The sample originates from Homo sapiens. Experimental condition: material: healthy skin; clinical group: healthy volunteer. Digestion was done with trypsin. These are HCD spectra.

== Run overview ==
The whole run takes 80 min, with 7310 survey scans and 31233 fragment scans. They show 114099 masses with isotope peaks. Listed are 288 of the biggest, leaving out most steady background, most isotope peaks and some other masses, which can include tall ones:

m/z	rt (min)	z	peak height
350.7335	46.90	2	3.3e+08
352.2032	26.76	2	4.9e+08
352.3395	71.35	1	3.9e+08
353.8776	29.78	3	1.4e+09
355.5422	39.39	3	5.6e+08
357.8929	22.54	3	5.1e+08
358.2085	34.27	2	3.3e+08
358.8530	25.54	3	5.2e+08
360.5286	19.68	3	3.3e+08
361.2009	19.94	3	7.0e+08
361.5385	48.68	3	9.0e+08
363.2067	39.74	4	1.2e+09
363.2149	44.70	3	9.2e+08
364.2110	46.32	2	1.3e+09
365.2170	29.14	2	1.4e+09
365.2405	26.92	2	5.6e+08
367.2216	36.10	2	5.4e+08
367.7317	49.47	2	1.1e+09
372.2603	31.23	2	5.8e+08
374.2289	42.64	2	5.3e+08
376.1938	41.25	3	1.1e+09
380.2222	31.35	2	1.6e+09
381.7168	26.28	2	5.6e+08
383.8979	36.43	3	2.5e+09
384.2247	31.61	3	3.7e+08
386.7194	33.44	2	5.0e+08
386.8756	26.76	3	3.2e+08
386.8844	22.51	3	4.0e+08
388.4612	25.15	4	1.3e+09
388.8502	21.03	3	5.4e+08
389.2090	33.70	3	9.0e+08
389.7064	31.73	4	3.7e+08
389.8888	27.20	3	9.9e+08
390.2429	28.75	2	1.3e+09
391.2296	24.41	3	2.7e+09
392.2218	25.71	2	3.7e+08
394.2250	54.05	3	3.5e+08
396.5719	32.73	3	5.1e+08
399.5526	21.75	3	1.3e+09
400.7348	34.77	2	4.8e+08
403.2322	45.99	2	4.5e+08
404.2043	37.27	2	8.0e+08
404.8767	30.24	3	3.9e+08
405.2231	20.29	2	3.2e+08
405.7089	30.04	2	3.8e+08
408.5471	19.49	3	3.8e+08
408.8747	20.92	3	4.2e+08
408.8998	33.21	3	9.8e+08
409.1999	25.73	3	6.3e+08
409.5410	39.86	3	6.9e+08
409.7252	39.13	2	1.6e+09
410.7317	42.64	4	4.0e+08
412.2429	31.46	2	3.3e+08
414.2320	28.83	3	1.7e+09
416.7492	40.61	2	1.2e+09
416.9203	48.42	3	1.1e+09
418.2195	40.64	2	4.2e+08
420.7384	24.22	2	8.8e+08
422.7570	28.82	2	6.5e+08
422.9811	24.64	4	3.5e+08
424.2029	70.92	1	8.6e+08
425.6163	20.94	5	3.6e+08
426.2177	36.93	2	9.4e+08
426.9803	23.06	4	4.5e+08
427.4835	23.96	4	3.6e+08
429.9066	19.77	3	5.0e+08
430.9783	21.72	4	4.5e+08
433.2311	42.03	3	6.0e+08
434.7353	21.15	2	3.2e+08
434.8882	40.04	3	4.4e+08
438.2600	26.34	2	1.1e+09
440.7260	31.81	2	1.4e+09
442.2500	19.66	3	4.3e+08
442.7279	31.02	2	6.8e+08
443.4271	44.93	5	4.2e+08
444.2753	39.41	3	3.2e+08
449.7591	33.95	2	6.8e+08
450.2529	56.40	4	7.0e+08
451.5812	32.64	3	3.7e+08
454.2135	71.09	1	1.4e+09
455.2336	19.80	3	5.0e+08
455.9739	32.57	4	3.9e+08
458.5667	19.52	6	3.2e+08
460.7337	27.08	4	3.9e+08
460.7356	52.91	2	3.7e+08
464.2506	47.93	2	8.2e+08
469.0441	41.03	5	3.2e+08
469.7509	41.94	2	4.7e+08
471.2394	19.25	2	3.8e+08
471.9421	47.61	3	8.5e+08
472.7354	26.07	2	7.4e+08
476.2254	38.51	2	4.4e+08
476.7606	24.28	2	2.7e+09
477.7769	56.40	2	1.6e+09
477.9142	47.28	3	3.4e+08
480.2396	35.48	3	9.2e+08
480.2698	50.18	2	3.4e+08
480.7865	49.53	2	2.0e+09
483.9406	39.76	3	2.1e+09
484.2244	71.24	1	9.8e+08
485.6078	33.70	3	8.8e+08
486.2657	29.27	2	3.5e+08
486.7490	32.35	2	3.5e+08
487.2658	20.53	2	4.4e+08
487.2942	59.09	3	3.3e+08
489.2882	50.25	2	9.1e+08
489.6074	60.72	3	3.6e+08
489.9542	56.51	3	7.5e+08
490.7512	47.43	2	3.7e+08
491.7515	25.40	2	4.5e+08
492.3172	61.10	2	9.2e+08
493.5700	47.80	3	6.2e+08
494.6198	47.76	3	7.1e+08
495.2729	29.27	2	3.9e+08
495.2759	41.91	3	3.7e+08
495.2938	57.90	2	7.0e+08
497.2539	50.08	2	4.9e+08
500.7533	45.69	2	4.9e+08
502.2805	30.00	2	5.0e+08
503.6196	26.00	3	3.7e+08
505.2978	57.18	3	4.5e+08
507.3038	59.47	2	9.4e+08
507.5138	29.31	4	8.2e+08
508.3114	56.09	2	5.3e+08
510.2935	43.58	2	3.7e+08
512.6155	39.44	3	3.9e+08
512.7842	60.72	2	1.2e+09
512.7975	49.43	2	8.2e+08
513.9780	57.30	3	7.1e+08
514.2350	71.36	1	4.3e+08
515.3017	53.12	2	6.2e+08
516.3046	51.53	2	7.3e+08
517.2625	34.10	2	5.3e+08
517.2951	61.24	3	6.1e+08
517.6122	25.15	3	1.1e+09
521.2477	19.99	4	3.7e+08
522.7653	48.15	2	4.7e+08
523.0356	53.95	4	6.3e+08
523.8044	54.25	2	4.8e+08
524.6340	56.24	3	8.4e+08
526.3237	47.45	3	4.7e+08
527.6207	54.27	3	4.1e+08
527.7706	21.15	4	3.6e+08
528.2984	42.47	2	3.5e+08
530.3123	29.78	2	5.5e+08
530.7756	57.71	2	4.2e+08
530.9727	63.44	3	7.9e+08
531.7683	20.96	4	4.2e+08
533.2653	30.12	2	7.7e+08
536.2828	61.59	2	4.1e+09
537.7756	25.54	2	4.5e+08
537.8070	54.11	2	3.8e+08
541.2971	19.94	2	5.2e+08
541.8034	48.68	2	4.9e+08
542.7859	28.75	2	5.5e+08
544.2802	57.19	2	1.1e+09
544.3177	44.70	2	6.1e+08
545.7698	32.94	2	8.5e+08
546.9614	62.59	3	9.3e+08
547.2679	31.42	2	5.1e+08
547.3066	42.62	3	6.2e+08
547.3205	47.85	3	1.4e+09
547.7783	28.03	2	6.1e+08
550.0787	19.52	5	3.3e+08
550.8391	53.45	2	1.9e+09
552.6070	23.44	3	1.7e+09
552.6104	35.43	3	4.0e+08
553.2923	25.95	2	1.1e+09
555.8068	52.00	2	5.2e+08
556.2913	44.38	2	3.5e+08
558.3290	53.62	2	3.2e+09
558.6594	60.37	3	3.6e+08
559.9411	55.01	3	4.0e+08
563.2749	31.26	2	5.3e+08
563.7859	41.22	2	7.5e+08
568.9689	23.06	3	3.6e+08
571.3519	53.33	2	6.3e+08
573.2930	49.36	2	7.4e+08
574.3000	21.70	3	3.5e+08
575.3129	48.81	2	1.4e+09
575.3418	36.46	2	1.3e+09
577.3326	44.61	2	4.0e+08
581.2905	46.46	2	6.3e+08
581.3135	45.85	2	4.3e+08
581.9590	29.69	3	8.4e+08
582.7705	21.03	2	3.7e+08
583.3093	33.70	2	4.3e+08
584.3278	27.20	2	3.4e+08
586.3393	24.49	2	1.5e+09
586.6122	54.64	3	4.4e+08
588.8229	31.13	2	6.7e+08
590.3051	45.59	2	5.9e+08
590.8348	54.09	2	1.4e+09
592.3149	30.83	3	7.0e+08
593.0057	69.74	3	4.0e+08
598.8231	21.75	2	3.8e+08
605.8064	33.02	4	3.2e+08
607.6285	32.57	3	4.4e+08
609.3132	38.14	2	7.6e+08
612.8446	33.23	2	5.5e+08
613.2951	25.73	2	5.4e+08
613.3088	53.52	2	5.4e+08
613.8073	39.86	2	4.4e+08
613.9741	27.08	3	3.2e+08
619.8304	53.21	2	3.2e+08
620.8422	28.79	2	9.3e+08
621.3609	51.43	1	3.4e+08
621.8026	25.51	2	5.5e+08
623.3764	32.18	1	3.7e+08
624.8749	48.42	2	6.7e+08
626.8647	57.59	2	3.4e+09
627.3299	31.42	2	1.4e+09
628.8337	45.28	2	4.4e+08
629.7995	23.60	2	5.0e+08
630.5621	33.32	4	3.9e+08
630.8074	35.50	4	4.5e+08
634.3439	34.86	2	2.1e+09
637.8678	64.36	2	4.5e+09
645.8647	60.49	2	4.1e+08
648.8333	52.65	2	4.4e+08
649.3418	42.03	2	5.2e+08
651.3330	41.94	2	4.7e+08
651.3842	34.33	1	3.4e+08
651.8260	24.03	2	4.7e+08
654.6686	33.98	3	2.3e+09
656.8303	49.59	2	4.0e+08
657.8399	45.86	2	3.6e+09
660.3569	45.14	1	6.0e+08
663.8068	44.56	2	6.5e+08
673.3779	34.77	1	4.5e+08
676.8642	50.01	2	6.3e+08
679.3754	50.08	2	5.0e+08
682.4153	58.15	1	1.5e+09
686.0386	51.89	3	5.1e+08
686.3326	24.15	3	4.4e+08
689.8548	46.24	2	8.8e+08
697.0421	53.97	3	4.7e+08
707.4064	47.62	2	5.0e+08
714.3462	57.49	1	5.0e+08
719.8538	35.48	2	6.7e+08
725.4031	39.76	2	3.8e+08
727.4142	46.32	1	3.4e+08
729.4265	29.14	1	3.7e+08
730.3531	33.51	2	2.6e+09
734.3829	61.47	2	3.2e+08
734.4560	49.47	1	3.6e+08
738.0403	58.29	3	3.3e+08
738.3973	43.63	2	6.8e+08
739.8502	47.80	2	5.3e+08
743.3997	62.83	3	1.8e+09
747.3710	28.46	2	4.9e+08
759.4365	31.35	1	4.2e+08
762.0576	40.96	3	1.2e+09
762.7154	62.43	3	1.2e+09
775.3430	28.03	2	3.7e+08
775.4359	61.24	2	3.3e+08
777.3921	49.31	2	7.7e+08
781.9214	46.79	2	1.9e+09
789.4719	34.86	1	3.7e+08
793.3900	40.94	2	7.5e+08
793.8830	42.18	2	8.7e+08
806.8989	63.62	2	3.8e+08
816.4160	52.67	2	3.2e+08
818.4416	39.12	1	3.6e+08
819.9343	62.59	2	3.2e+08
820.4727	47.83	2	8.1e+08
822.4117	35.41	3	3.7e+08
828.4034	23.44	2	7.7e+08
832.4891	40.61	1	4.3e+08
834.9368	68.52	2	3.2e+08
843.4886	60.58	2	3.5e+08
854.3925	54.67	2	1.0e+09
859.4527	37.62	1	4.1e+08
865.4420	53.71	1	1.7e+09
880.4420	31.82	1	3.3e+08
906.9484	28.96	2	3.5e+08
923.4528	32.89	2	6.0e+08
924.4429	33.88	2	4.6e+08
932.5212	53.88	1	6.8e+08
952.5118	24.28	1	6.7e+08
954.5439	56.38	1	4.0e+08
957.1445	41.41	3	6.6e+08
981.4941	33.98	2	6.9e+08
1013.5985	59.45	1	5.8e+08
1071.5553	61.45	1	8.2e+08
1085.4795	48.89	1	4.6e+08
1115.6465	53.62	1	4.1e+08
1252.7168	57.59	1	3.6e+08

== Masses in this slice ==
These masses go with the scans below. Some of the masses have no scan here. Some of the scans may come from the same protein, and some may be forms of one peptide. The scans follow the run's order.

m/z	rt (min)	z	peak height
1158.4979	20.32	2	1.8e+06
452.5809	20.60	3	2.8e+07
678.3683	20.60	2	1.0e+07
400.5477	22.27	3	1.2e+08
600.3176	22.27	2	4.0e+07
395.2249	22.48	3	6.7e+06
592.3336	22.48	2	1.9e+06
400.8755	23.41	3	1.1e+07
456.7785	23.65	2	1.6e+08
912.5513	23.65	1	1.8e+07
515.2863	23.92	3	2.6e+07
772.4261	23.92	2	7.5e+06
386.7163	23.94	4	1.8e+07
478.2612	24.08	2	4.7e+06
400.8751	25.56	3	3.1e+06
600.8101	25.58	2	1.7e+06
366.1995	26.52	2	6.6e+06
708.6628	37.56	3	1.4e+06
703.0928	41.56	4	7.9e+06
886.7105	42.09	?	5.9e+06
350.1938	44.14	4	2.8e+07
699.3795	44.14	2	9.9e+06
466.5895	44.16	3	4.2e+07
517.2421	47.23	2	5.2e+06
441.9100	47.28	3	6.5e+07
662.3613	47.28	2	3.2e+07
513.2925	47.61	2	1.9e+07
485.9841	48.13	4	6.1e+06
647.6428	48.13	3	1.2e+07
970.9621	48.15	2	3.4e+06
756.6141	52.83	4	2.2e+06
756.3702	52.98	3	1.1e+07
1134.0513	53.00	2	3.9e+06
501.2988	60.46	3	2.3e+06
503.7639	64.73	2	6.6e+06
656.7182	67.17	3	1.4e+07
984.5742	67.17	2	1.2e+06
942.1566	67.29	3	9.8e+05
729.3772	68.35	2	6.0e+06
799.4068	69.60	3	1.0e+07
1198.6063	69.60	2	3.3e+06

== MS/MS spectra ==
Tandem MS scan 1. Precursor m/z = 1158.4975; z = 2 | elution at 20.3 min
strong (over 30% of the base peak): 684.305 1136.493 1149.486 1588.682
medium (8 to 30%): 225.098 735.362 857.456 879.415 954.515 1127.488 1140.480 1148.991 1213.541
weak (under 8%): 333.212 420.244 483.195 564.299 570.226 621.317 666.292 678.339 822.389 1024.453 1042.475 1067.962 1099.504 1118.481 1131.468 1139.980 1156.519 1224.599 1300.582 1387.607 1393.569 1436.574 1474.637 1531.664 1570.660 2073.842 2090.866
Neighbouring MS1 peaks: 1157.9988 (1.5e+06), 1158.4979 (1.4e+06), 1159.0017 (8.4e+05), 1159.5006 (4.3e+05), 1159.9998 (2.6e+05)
Matched peaks: nothing assigned
What it could be: no confident match

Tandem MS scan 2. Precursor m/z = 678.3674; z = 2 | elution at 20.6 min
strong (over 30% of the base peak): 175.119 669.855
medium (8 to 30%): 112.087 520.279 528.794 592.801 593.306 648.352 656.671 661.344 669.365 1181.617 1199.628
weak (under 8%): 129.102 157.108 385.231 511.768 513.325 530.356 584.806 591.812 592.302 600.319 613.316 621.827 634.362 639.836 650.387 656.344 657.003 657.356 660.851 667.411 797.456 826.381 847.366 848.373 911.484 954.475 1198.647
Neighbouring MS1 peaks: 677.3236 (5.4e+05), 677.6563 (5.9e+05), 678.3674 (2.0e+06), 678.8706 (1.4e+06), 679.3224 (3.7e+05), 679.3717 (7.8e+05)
Matched peaks:
- 175.12: y1
- 530.36: y4
- 667.41: y5
- 528.79: y8^2
- 593.31: y9^2
- 621.83: y10^2
- 826.38: b7
- 954.48: b8
- 1181.62: b10
- 157.11: y1-H2O
- 385.23: y3-NH3
- 513.33: y4-NH3
- 650.39: y5-NH3
- 797.46: y6-NH3
- 911.48: y7-NH3
- 520.28: y8-NH3^2
- 584.81: y9-NH3^2
- 613.32: y10-NH3^2
- 669.37: p-H2O^2
- 669.86: p-NH3^2
- 112.09: imm(R-NH3)
What it could be:
- LGEQNFHKARR: high
Source protein: Collagen alpha-2(VI) chain (COL6A2, P12110)

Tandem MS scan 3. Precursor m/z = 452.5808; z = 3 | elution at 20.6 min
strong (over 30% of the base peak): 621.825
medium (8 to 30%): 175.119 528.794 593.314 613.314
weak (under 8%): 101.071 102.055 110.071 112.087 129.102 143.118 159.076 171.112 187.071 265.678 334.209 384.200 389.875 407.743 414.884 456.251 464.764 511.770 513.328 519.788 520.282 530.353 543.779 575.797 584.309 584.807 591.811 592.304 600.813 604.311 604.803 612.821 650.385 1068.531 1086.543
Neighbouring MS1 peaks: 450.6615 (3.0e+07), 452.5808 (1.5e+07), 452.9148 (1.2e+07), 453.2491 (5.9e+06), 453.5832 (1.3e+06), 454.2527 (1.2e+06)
Same neutral mass as scan 2, in a different charge state and at about the same time. The peaks in common include scan 2's y1, y4, y8^2, y9^2 and y10^2.
Matched peaks:
- 175.12: y1
- 530.35: y4
- 265.68: y4^2
- 334.21: y5^2
- 407.74: y6^2
- 464.76: y7^2
- 528.79: y8^2
- 593.31: y9^2
- 621.83: y10^2
- 414.88: y10^3
- 171.11: b2
- 513.33: y4-NH3
- 650.39: y5-NH3
- 456.25: y7-NH3^2
- 520.28: y8-NH3^2
- 584.31: y9-H2O^2
- 584.81: y9-NH3^2
- 612.82: y10-H2O^2
- 613.31: y10-NH3^2
- 143.12: a2
- 159.08: int. GE-CO
- 187.07: int. GE
- 101.07: imm(Q)
- 102.06: imm(E)
- 110.07: imm(H)
- 112.09: imm(R-NH3)
What it could be:
- LGEQNFHKARR: high
Source protein: Collagen alpha-2(VI) chain (COL6A2, P12110)

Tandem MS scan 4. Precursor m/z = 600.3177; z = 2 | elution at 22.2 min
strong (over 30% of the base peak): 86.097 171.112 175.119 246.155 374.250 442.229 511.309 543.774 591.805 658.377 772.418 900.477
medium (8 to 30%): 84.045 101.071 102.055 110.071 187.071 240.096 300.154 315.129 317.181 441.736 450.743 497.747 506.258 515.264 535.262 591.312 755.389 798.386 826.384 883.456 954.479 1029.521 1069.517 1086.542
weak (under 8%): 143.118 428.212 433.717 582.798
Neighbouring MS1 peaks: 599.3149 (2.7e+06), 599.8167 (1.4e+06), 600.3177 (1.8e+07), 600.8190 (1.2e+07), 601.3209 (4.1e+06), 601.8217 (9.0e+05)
Compared with scan 2, the neutral mass is about 156.10 Da lighter. Recurring here: scan 2's b7, b8 and y1. Shifted by that mass, divided by the ion's charge: scan 2's y4 to 374.25 (y3 here), y5 to 511.31 (y4 here), y8^2 to 450.74 (y7^2 here), y9^2 to 515.26 (y8^2 here), y10^2 to 543.77 (y9^2 here).
Matched peaks:
- 175.12: y1
- 246.16: y2
- 374.25: y3
- 511.31: y4
- 658.38: y5
- 772.42: y6
- 900.48: y7
- 450.74: y7^2
- 1029.52: y8
- 515.26: y8^2
- 1086.54: y9
- 543.77: y9^2
- 171.11: b2
- 300.15: b3
- 428.21: b4
- 826.38: b7
- 954.48: b8
- 755.39: y6-NH3
- 883.46: y7-NH3
- 442.23: y7-NH3^2
- 506.26: y8-H2O^2
- 1069.52: y9-NH3
- 535.26: y9-NH3^2
- 143.12: a2
- 798.39: a7
- 591.31: p-H2O^2
- 591.81: p-NH3^2
- 187.07: int. GE
- 315.13: int. GEQ
- 84.05: imm(E-H2O)
- 86.10: imm(L/I)
- 101.07: imm(Q)
- 102.06: imm(E)
- 110.07: imm(H)
What it could be:
- LGEQNFHKAR: high
Source protein: Collagen alpha-2(VI) chain (COL6A2, P12110)

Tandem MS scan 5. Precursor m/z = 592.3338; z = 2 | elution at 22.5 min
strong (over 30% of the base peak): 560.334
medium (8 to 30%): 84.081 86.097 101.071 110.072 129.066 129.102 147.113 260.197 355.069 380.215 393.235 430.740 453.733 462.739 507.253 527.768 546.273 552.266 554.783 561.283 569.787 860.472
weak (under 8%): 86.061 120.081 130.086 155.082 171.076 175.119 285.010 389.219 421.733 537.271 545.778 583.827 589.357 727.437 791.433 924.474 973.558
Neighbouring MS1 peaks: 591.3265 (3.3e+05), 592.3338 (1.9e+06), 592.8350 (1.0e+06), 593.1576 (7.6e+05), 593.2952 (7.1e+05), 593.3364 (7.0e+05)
Matched peaks:
- 147.11: y1
- 260.20: y2
- 791.43: y7
- 393.24: b3
- 589.36: b5
- 389.22: b7^2
- 924.47: b8
- 462.74: b8^2
- 129.10: y1-H2O
- 130.09: y1-NH3
- 727.44: y7-CH4SO
- 380.22: b7-H2O^2
- 860.47: b8-CH4SO
- 453.73: b8-H2O^2
- 973.56: b9-CH4SO
- 560.33: p-CH4SO^2
- 84.08: imm(K-NH3)
- 86.10: imm(L/I)
- 110.07: imm(H)
What it could be:
- RVHPVSTM(+15.99)IK: high
Source protein: L-lactate dehydrogenase A chain (LDHA, P00338)

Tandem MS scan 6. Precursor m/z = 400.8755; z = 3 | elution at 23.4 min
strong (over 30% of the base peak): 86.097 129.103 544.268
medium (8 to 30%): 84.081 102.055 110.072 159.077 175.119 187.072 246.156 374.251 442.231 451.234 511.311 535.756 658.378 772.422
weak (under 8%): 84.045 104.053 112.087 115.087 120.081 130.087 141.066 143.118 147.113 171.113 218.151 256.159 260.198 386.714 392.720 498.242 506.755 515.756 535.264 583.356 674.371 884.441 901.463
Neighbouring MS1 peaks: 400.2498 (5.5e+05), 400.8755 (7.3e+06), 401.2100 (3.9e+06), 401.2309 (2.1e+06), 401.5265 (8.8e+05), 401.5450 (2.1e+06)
Against scan 4, the neutral mass is about 0.98 Da heavier. The peaks in common include that scan's b2, y1, y2, y3, y4, y5 and y6. Moved by the same mass, divided by the ion's charge: scan 4's y7 to 901.46, y7^2 to 451.23, y8^2 to 515.76, y9^2 to 544.27.
Matched peaks:
- 175.12: y1
- 246.16: y2
- 374.25: y3
- 511.31: y4
- 256.16: y4^2
- 658.38: y5
- 772.42: y6
- 386.71: y6^2
- 901.46: y7
- 451.23: y7^2
- 515.76: y8^2
- 544.27: y9^2
- 171.11: b2
- 884.44: y7-NH3
- 506.76: y8-H2O^2
- 535.26: y9-H2O^2
- 535.76: y9-NH3^2
- 143.12: a2
- 159.08: int. GE-CO
- 187.07: int. GE
- 84.05: imm(E-H2O)
- 84.08: imm(K-NH3)
- 86.10: imm(L/I)
- 102.06: imm(E)
- 110.07: imm(H)
- 112.09: imm(R-NH3)
- 120.08: imm(F)
What it could be:
- LGEQ(+0.98)NFHKAR: high
Source protein: Collagen alpha-2(VI) chain (COL6A2, P12110)

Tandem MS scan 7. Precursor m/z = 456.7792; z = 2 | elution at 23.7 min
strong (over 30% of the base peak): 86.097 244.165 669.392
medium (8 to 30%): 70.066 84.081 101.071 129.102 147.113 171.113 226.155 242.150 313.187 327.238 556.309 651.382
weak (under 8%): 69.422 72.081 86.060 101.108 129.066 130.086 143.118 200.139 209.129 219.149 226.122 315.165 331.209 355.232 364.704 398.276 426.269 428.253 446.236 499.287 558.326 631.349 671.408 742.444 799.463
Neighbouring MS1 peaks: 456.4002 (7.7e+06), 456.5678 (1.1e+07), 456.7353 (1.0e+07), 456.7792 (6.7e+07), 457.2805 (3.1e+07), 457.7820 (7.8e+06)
Matched peaks:
- 147.11: y1
- 244.17: y2
- 558.33: y5
- 671.41: y6
- 742.44: y7
- 799.46: y8
- 171.11: b2
- 242.15: b3
- 355.23: b4
- 426.27: b5
- 669.39: b7
- 129.10: y1-H2O
- 130.09: y1-NH3
- 226.16: y2-H2O
- 651.38: b7-H2O
- 143.12: a2
- 327.24: a4
- 398.28: a5
- 101.07: int. GA-CO
- 129.07: int. GA
- 200.14: int. AK
- 313.19: int. GAIA
- 315.17: int. AKD
- 428.25: int. IAKD
- 70.07: imm(P)
- 84.08: imm(K-NH3)
- 86.10: imm(L/I)
- 101.11: imm(K)
What it could be:
- LGAIAKDPK: high
Source protein: Collagen alpha-2(VI) chain (COL6A2, P12110)

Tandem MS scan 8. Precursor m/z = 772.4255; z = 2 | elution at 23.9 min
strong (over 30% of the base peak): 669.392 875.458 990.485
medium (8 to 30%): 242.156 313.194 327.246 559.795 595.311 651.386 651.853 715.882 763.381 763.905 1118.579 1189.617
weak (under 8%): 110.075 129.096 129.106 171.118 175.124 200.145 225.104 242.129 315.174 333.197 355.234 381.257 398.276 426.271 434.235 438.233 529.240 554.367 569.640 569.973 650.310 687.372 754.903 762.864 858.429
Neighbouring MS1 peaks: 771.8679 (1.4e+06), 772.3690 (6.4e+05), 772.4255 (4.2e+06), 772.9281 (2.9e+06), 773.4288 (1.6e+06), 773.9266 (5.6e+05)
Against scan 7, the neutral mass is about 631.29 Da heavier. Recurring here: scan 7's b4, b5 and b7. Shifted by that mass: scan 7's y2 to 875.46 (y8 here), y5 to 1189.62 (y11 here).
Matched peaks:
- 434.24: y4
- 650.31: y6
- 875.46: y8
- 438.23: y8^2
- 990.49: y9
- 1118.58: y10
- 559.80: y10^2
- 1189.62: y11
- 595.31: y11^2
- 651.85: y12^2
- 687.37: y13^2
- 715.88: y14^2
- 355.23: b4
- 426.27: b5
- 554.37: b6
- 669.39: b7
- 315.17: y3-H2O
- 858.43: y8-NH3
- 651.39: b7-H2O
- 398.28: a5
- 763.91: p-NH3^2
What it could be:
- LGAIAKDPKSETGTR: high
Source protein: Collagen alpha-2(VI) chain (COL6A2, P12110)

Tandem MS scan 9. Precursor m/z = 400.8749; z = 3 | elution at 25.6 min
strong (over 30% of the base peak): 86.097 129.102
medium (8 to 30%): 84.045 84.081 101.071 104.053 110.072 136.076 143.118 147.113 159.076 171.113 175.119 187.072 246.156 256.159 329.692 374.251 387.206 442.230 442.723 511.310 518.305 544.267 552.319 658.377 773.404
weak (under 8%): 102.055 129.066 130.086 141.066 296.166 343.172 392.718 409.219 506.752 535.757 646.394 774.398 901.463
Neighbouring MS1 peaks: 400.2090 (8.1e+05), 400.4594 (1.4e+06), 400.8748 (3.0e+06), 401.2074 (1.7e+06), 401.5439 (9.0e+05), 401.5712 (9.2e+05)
The same precursor as scan 6, but 2 min later. A modification may sit on another residue here, which would move the fragments between the two sites. Shared peaks include that scan's y1, y2, y3, y4, y4^2, y5, y7 and y9^2.
Matched peaks:
- 175.12: y1
- 246.16: y2
- 374.25: y3
- 511.31: y4
- 256.16: y4^2
- 658.38: y5
- 329.69: y5^2
- 773.40: y6
- 387.21: y6^2
- 901.46: y7
- 544.27: y9^2
- 171.11: b2
- 442.72: y7-NH3^2
- 506.75: y8-H2O^2
- 535.76: y9-NH3^2
- 143.12: a2
- 159.08: int. GE-CO
- 187.07: int. GE
- 84.05: imm(E-H2O)
- 84.08: imm(K-NH3)
- 86.10: imm(L/I)
- 101.07: imm(Q)
- 102.06: imm(E)
- 110.07: imm(H)
What it could be:
- LGEQN(+0.98)FHKAR: high
Source protein: Collagen alpha-2(VI) chain (COL6A2, P12110)

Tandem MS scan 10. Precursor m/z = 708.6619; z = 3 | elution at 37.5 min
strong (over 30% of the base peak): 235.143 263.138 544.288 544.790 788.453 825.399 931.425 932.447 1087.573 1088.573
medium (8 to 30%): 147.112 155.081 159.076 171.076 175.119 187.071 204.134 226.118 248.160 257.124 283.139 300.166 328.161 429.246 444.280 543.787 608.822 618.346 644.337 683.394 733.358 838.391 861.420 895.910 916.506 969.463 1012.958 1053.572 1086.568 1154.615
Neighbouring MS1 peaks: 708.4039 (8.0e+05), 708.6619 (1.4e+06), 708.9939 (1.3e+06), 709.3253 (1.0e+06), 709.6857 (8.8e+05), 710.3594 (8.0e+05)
Matched peaks:
- 147.11: y1
- 248.16: y2
- 444.28: y4
- 618.35: y6
- 788.45: y8
- 916.51: y9
- 1053.57: y10
- 1154.62: y11
- 895.91: y14^2
- 931.43: y15^2
- 1012.96: y16^2
- 263.14: b2
- 235.14: a2
What it could be:
- VYAC(+305.07)EVTHQGLSSPVTK: fairly high
Source protein: Immunoglobulin kappa light chain (P0DOX7) (or a close relative)

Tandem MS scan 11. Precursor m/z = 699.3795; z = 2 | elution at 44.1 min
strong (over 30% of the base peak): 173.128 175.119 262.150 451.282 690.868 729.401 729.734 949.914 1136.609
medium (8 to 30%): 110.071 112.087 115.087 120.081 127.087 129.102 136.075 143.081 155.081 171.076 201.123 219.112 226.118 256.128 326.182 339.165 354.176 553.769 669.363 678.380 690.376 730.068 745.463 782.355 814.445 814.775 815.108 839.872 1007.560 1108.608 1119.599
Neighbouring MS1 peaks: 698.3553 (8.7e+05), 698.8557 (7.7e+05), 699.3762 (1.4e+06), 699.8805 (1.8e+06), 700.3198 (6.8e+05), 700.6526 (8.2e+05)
Matched peaks:
- 175.12: y1
- 262.15: y2
- 451.28: y7^2
- 219.11: b2
- 1007.56: b8
- 1136.61: b9
- 1108.61: a9
- 690.38: p-H2O^2
- 690.87: p-NH3^2
- 112.09: imm(R-NH3)
- 120.08: imm(F)
- 136.08: imm(Y)
What it could be:
- FAYDRLIKESR: high
Source protein: Collagen alpha-2(VI) chain (COL6A2, P12110)

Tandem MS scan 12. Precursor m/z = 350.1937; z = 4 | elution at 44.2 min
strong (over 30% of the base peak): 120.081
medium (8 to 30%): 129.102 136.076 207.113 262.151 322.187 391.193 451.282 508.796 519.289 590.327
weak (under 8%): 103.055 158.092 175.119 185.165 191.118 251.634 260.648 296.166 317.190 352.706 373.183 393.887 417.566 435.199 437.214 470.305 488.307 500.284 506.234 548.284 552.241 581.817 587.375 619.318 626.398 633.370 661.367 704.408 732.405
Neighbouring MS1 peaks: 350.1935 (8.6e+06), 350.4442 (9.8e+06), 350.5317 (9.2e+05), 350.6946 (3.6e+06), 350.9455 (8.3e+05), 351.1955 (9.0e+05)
The same neutral mass as scan 11, at another charge and at about the same time. Recurring here: scan 11's y1, y2 and y7^2.
Matched peaks:
- 175.12: y1
- 262.15: y2
- 391.19: y3
- 519.29: y4
- 451.28: y7^2
- 508.80: y8^2
- 590.33: y9^2
- 393.89: y9^3
- 417.57: y10^3
- 158.09: y1-NH3
- 373.18: y3-H2O
- 251.63: y4-NH3^2
- 500.28: y8-NH3^2
- 581.82: y9-NH3^2
- 191.12: a2
- 435.20: int. YDR
- 506.23: int. AYDR
- 548.28: int. YDRL
- 120.08: imm(F)
- 136.08: imm(Y)
What it could be:
- FAYDRLIKESR: high
Source protein: Collagen alpha-2(VI) chain (COL6A2, P12110)

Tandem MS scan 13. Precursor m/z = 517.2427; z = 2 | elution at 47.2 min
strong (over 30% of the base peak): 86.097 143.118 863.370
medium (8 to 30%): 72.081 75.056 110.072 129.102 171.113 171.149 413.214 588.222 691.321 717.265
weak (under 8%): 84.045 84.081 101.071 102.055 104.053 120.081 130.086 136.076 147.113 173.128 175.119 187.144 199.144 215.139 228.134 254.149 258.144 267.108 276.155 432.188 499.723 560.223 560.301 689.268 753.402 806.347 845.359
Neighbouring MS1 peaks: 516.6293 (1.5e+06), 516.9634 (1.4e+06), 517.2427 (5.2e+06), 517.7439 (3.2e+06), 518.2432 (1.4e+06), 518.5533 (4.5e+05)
Matched peaks:
- 147.11: y1
- 276.16: y2
- 413.21: y3
- 691.32: y5
- 806.35: y6
- 863.37: y7
- 432.19: y7^2
- 171.11: b2
- 228.13: b3
- 129.10: y1-H2O
- 130.09: y1-NH3
- 258.14: y2-H2O
- 845.36: y7-H2O
- 143.12: a2
- 267.11: int. HE
- 84.05: imm(E-H2O)
- 84.08: imm(K-NH3)
- 86.10: imm(L/I)
- 102.06: imm(E)
- 104.05: imm(M)
- 110.07: imm(H)
- 120.08: imm(F)
What it could be:
- GIGDMFHEK: high
Source protein: Collagen alpha-2(VI) chain (COL6A2, P12110)

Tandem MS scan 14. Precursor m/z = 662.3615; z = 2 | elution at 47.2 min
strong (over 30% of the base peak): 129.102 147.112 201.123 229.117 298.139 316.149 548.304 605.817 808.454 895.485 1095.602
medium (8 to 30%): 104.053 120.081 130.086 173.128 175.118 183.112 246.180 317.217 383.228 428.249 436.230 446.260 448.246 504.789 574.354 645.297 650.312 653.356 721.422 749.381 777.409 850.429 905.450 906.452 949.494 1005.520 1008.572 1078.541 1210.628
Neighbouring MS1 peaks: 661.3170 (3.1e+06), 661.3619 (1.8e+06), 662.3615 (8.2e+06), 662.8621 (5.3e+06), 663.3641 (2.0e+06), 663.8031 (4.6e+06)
Matched peaks:
- 147.11: y1
- 246.18: y2
- 317.22: y3
- 446.26: y4
- 574.35: y5
- 721.42: y6
- 808.45: y7
- 895.49: y8
- 448.25: y8^2
- 1008.57: y9
- 504.79: y9^2
- 1095.60: y10
- 548.30: y10^2
- 1210.63: y11
- 605.82: y11^2
- 229.12: b2
- 316.15: b3
- 1078.54: b10
- 129.10: y1-H2O
- 130.09: y1-NH3
- 428.25: y4-H2O
- 298.14: b3-H2O
- 201.12: a2
- 653.36: p-H2O^2
- 120.08: imm(F)
What it could be:
- IDSLSSFKEAVK: high
Source protein: Collagen alpha-2(VI) chain (COL6A2, P12110)

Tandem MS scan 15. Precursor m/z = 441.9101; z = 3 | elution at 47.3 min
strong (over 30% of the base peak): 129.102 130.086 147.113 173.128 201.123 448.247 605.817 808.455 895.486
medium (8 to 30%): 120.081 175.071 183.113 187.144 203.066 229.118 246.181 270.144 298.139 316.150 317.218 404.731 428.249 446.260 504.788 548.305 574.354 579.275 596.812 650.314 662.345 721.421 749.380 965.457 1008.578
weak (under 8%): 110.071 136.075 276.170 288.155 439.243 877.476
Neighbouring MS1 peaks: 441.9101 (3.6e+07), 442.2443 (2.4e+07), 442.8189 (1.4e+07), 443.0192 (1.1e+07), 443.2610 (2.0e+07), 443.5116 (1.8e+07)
The same neutral mass as scan 14, in a different charge state and at about the same time. The peaks in common include scan 14's y6, y7, y8, y8^2, y9, y9^2, y10^2 and y11^2.
Matched peaks:
- 147.11: y1
- 246.18: y2
- 317.22: y3
- 446.26: y4
- 574.35: y5
- 721.42: y6
- 808.46: y7
- 404.73: y7^2
- 895.49: y8
- 448.25: y8^2
- 1008.58: y9
- 504.79: y9^2
- 548.31: y10^2
- 605.82: y11^2
- 229.12: b2
- 316.15: b3
- 129.10: y1-H2O
- 130.09: y1-NH3
- 428.25: y4-H2O
- 877.48: y8-H2O
- 439.24: y8-H2O^2
- 596.81: y11-H2O^2
- 298.14: b3-H2O
- 201.12: a2
- 288.16: a3
- 175.07: int. SS
- 203.07: int. DS
- 276.17: int. FK
- 120.08: imm(F)
What it could be:
- IDSLSSFKEAVK: high
Source protein: Collagen alpha-2(VI) chain (COL6A2, P12110)

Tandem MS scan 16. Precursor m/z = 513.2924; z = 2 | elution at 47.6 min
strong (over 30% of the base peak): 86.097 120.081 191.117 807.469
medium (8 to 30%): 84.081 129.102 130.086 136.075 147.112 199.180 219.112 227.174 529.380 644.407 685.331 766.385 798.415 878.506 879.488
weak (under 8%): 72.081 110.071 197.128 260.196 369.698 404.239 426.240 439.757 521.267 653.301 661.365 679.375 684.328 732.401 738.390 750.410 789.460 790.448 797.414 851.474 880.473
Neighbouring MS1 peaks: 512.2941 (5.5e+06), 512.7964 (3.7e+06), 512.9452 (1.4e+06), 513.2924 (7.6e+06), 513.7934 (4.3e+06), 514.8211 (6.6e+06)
Matched peaks:
- 147.11: y1
- 260.20: y2
- 529.38: y4
- 644.41: y5
- 807.47: y6
- 404.24: y6^2
- 878.51: y7
- 439.76: y7^2
- 219.11: b2
- 653.30: b5
- 766.39: b6
- 129.10: y1-H2O
- 130.09: y1-NH3
- 789.46: y6-H2O
- 790.45: y6-NH3
- 191.12: a2
- 738.39: a6
- 199.18: int. LI-CO
- 227.17: int. LI
- 84.08: imm(K-NH3)
- 86.10: imm(L/I)
- 120.08: imm(F)
- 136.08: imm(Y)
What it could be:
- FAYDRLIK: high
Source protein: Collagen alpha-2(VI) chain (COL6A2, P12110)

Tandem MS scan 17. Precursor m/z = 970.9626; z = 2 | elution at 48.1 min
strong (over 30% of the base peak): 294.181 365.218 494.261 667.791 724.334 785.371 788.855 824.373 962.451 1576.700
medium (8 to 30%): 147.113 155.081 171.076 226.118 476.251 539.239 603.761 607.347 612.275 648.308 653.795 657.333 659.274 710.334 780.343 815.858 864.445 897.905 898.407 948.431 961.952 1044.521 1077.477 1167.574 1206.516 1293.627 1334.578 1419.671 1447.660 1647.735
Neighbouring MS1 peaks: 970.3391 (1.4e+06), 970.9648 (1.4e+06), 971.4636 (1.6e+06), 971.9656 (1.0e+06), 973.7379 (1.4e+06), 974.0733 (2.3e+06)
Matched peaks:
- 147.11: y1
- 294.18: y2
- 365.22: y3
- 494.26: y4
- 607.35: y5
- 864.45: y7
- 648.31: b5
- 785.37: b6
- 948.43: b7
- 1077.48: b8
- 539.24: b8^2
- 1206.52: b9
- 603.76: b9^2
- 1334.58: b10
- 667.79: b10^2
- 1447.66: b11
- 724.33: b11^2
- 1576.70: b12
- 788.86: b12^2
- 1647.74: b13
- 824.37: b13^2
- 897.91: b14^2
- 476.25: y4-H2O
- 659.27: b10-NH3^2
- 780.34: b12-NH3^2
- 815.86: b13-NH3^2
- 1419.67: a11
- 961.95: p-H2O^2
- 962.45: p-NH3^2
- 898.41: b14^2 iso1
What it could be:
- NFRTEHYEEQIEAFK: high
Source protein: Complement component C9 (C9, P02748)

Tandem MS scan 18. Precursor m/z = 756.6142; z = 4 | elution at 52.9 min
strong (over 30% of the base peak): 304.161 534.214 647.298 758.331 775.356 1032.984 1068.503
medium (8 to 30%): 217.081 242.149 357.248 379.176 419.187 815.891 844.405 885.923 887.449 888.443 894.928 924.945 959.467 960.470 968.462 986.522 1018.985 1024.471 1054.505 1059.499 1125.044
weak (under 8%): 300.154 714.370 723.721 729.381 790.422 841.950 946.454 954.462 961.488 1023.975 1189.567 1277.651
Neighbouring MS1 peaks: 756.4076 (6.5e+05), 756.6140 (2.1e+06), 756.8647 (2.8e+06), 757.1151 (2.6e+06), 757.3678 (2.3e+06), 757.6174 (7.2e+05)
Matched peaks:
- 304.16: y2
- 419.19: y3
- 534.21: y4
- 647.30: y5
- 775.36: y6
- 888.44: y7
- 217.08: b2
- 887.45: b9
- 986.52: b10
- 1277.65: b12
- 815.89: b15^2
- 844.41: b16^2
- 894.93: b17^2
- 968.46: b18^2
- 1032.98: b19^2
- 1068.50: b20^2
- 1125.04: b21^2
- 758.33: y6-NH3
- 379.18: y6-H2O^2
- 885.92: b17-H2O^2
- 1023.98: b19-H2O^2
- 1024.47: b19-NH3^2
- 1059.50: b20-H2O^2
- 242.15: int. IQ
What it could be:
- SETGTRVGVVQYSHEGTFEAIQLDDER: high
Source protein: Collagen alpha-2(VI) chain (COL6A2, P12110)

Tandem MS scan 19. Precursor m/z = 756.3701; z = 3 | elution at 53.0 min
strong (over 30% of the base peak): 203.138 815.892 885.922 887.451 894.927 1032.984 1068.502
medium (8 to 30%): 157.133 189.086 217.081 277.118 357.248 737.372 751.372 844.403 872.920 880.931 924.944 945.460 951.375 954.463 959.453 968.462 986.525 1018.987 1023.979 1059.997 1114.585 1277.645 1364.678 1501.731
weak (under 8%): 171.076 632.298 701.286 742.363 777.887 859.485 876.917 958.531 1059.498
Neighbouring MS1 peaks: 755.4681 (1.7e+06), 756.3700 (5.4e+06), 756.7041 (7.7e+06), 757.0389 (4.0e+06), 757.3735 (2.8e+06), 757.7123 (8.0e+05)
Relative to scan 18, this peptide measures about 756.34 Da lighter. The peaks in common include scan 18's b10, b12, b15^2, b16^2, b17^2, b18^2, b19^2 and b20^2.
Matched peaks:
- 203.14: y2
- 217.08: b2
- 632.30: b6
- 887.45: b9
- 986.53: b10
- 1114.59: b11
- 1277.65: b12
- 1364.68: b13
- 1501.73: b14
- 751.37: b14^2
- 815.89: b15^2
- 844.40: b16^2
- 894.93: b17^2
- 968.46: b18^2
- 1032.98: b19^2
- 1068.50: b20^2
- 742.36: b14-H2O^2
- 885.92: b17-H2O^2
- 959.45: b18-H2O^2
- 1023.98: b19-H2O^2
- 1059.50: b20-H2O^2
- 1060.00: b20-NH3^2
- 189.09: a2
- 958.53: a10
- 277.12: int. FE
What it could be:
- SETGTRVGVVQYSHEGTFEAI: high
Source protein: Collagen alpha-2(VI) chain (COL6A2, P12110)

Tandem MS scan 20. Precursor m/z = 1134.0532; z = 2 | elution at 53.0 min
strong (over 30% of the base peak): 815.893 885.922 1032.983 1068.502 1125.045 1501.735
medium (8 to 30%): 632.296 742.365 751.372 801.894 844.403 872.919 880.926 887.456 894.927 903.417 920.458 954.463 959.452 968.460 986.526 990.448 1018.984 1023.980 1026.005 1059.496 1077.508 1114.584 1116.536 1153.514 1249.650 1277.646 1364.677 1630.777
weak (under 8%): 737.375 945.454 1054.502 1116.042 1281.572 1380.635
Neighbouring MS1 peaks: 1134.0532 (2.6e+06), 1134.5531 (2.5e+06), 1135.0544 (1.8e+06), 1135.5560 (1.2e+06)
The same neutral mass as scan 19, in a different charge state and at about the same time. The peaks in common include scan 19's b14, b14^2, b15^2, b16^2, b17^2, b18^2, b19^2 and b20^2.
Matched peaks:
- 903.42: y8
- 990.45: y9
- 1153.51: y10
- 1281.57: y11
- 1380.64: y12
- 1026.01: y19^2
- 632.30: b6
- 887.46: b9
- 986.53: b10
- 1114.58: b11
- 1277.65: b12
- 1364.68: b13
- 1501.74: b14
- 751.37: b14^2
- 1630.78: b15
- 815.89: b15^2
- 844.40: b16^2
- 894.93: b17^2
- 968.46: b18^2
- 1032.98: b19^2
- 1068.50: b20^2
- 742.37: b14-H2O^2
- 885.92: b17-H2O^2
- 959.45: b18-H2O^2
- 1023.98: b19-H2O^2
- 1059.50: b20-H2O^2
- 1249.65: a12
- 1125.05: p-H2O^2
What it could be:
- SETGTRVGVVQYSHEGTFEAI: high
Source protein: Collagen alpha-2(VI) chain (COL6A2, P12110)

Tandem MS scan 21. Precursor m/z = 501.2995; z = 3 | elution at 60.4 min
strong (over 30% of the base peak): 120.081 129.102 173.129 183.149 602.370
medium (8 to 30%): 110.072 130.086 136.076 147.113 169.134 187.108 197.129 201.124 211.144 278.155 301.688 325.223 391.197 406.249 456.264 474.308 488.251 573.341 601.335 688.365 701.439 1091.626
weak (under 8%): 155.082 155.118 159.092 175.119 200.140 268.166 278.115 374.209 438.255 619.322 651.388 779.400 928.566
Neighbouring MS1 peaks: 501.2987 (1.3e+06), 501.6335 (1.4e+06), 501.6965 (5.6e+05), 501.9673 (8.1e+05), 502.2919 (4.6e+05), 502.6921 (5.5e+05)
Matched peaks:
- 147.11: y1
- 278.16: y2
- 406.25: y3
- 602.37: y5
- 301.69: y5^2
- 701.44: y6
- 928.57: y8
- 1091.63: y9
- 651.39: y11^2
- 201.12: b2
- 688.37: b6
- 129.10: y1-H2O
- 130.09: y1-NH3
- 173.13: a2
- 169.13: int. VP-CO
- 183.15: int. PI-CO
- 197.13: int. VP
- 211.14: int. PI
- 278.12: int. YN
- 325.22: int. PVK
- 374.21: int. PIY
- 391.20: int. IYN
- 456.26: int. PVKM
- 488.25: int. PIYN
- 601.34: int. PIYNL
- 136.08: imm(Y)
What it could be:
- LSPIYNLVPVKMK: high
Source protein: Complement component C9 (C9, P02748)

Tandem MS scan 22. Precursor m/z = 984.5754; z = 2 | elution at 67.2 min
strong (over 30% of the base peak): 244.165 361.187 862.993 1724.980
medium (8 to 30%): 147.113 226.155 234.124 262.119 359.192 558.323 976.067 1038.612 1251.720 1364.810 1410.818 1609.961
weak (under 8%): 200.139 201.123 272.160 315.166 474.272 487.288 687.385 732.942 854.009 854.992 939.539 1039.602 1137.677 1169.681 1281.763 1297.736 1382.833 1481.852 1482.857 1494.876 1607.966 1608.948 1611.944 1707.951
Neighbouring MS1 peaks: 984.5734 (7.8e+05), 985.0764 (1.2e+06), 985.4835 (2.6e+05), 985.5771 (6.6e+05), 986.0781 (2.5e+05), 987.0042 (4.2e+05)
Compared with scan 7, this peptide measures about 1055.59 Da heavier. Shared peaks include scan 7's y1, y2 and y5. Moved by the same mass: scan 7's b3 to 1297.74 (b12 here), b4 to 1410.82 (b13 here), b5 to 1481.85 (b14 here), b7 to 1724.98 (b16 here).
Matched peaks:
- 147.11: y1
- 244.17: y2
- 359.19: y3
- 487.29: y4
- 558.32: y5
- 1281.76: y12
- 1494.88: y14
- 1607.97: y15
- 854.01: y16^2
- 262.12: b2
- 361.19: b3
- 474.27: b4
- 687.39: b6
- 1169.68: b10
- 1297.74: b12
- 1410.82: b13
- 1481.85: b14
- 1609.96: b15
- 1724.98: b16
- 862.99: b16^2
- 226.16: y2-H2O
- 1707.95: b16-NH3
- 234.12: a2
- 1382.83: a13
- 976.07: p-NH3^2
- 200.14: int. AK
- 315.17: int. AKD
- 1482.86: b14 iso1
What it could be:
- NFVINVVNRLGAIAKDPK: high
Source protein: Collagen alpha-2(VI) chain (COL6A2, P12110)

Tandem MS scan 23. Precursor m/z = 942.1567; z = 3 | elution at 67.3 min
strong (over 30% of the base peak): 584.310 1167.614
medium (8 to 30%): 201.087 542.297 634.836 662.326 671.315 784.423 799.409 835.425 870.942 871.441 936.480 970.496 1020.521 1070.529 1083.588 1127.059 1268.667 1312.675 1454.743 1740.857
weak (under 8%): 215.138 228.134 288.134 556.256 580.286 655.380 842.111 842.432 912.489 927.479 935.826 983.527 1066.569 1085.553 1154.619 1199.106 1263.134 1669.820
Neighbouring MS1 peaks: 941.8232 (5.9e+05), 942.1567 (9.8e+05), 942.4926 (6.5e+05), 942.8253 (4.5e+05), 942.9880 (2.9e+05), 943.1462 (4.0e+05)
Matched peaks:
- 671.32: y5
- 799.41: y6
- 912.49: y7
- 983.53: y8
- 1167.61: y10
- 584.31: y10^2
- 1454.74: y12
- 1669.82: y15
- 835.43: y15^2
- 1740.86: y16
- 870.94: y16^2
- 927.48: y17^2
- 1020.52: y18^2
- 201.09: b2
- 542.30: b5
- 655.38: b6
- 784.42: b7
- 970.50: b8
- 1083.59: b9
- 1154.62: b10
- 1268.67: b12
- 634.84: b12^2
- 1066.57: b9-NH3
- 935.83: p-H2O^3
- 228.13: int. NL
- 288.13: int. TW
- 871.44: y16^2 iso1
What it could be:
- EAVKNLEWIAGGTWTPSALKFAYDR via the M+1 peak: high
Source protein: Collagen alpha-2(VI) chain (COL6A2, P12110)

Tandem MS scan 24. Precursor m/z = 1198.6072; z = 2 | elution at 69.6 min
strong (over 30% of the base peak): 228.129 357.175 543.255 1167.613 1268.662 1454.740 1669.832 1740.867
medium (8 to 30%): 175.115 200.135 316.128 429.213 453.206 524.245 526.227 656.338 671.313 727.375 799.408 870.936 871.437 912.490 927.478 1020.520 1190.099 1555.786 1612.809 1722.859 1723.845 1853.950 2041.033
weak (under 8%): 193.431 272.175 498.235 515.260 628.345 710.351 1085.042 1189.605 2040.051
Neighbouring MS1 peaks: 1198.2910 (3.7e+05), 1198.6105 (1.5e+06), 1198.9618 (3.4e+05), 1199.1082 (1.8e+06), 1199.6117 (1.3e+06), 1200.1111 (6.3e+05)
Matched peaks:
- 453.21: y3
- 524.25: y4
- 671.31: y5
- 799.41: y6
- 912.49: y7
- 1167.61: y10
- 1268.66: y11
- 1454.74: y12
- 1555.79: y13
- 1612.81: y14
- 1669.83: y15
- 1740.87: y16
- 870.94: y16^2
- 1853.95: y17
- 927.48: y17^2
- 1020.52: y18^2
- 1085.04: y19^2
- 357.18: b3
- 543.26: b4
- 656.34: b5
- 727.38: b6
- 1722.86: y16-H2O
- 1723.85: y16-NH3
- 526.23: b4-NH3
- 710.35: b6-NH3
- 515.26: a4
- 628.35: a5
- 1189.61: p-H2O^2
- 1190.10: p-NH3^2
- 316.13: int. EW
- 429.21: int. LEW
- 871.44: y16^2 iso1
What it could be:
- NLEWIAGGTWTPSALKFAYDR: high
Source protein: Collagen alpha-2(VI) chain (COL6A2, P12110)

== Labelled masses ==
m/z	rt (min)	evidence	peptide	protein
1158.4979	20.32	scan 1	unassigned	-
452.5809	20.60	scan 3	LGEQNFHKARR	COL6A2
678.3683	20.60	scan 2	LGEQNFHKARR	COL6A2
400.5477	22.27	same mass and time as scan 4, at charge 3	LGEQNFHKAR	COL6A2
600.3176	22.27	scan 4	LGEQNFHKAR	COL6A2
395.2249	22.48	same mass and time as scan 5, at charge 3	RVHPVSTM(+15.99)IK	LDHA
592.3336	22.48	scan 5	RVHPVSTM(+15.99)IK	LDHA
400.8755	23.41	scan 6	LGEQ(+0.98)NFHKAR	COL6A2
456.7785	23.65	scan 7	LGAIAKDPK	COL6A2
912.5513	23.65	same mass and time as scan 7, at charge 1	LGAIAKDPK	COL6A2
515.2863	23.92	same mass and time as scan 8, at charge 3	LGAIAKDPKSETGTR	COL6A2
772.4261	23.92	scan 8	LGAIAKDPKSETGTR	COL6A2
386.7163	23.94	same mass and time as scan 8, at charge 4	LGAIAKDPKSETGTR	COL6A2
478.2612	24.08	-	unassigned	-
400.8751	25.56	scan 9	LGEQN(+0.98)FHKAR	COL6A2
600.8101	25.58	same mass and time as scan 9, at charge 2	LGEQN(+0.98)FHKAR	COL6A2
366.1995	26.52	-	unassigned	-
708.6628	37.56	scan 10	VYAC(+305.07)EVTHQGLSSPVTK	Immunoglobulin kappa light chain (P0DOX7) (or a close relative)
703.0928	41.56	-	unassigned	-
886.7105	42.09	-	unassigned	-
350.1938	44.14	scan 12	FAYDRLIKESR	COL6A2
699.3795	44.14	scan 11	FAYDRLIKESR	COL6A2
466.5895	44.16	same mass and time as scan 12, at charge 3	FAYDRLIKESR	COL6A2
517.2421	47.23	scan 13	GIGDMFHEK	COL6A2
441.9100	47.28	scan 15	IDSLSSFKEAVK	COL6A2
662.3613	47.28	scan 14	IDSLSSFKEAVK	COL6A2
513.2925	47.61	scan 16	FAYDRLIK	COL6A2
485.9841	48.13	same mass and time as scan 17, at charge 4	NFRTEHYEEQIEAFK	C9
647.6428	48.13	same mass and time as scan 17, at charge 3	NFRTEHYEEQIEAFK	C9
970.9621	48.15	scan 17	NFRTEHYEEQIEAFK	C9
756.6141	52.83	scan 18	SETGTRVGVVQYSHEGTFEAIQLDDER	COL6A2
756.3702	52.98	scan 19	SETGTRVGVVQYSHEGTFEAI	COL6A2
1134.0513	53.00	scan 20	SETGTRVGVVQYSHEGTFEAI	COL6A2
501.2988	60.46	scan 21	LSPIYNLVPVKMK	C9
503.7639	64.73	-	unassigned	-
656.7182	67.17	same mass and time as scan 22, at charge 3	NFVINVVNRLGAIAKDPK	COL6A2
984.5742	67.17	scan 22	NFVINVVNRLGAIAKDPK	COL6A2
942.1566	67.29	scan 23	EAVKNLEWIAGGTWTPSALKFAYDR via the M+1 peak	COL6A2
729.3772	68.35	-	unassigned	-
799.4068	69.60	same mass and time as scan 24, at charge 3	NLEWIAGGTWTPSALKFAYDR	COL6A2
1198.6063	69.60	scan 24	NLEWIAGGTWTPSALKFAYDR	COL6A2

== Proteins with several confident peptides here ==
- Scans 2, 3, 4, 6, 7, 8, 9, 11, 12, 13, 14, 15, 16, 18, 19, 20, 22, 23 and 24: 13 peptides of Collagen alpha-2(VI) chain (COL6A2, P12110). These scans cover residues 636-719, 758-766 and 844-854 of its 1019 residues.
- Scans 17 and 21: 2 peptides of Complement component C9 (C9, P02748). These scans cover residues 211-225 and 473-485 of its 559 residues.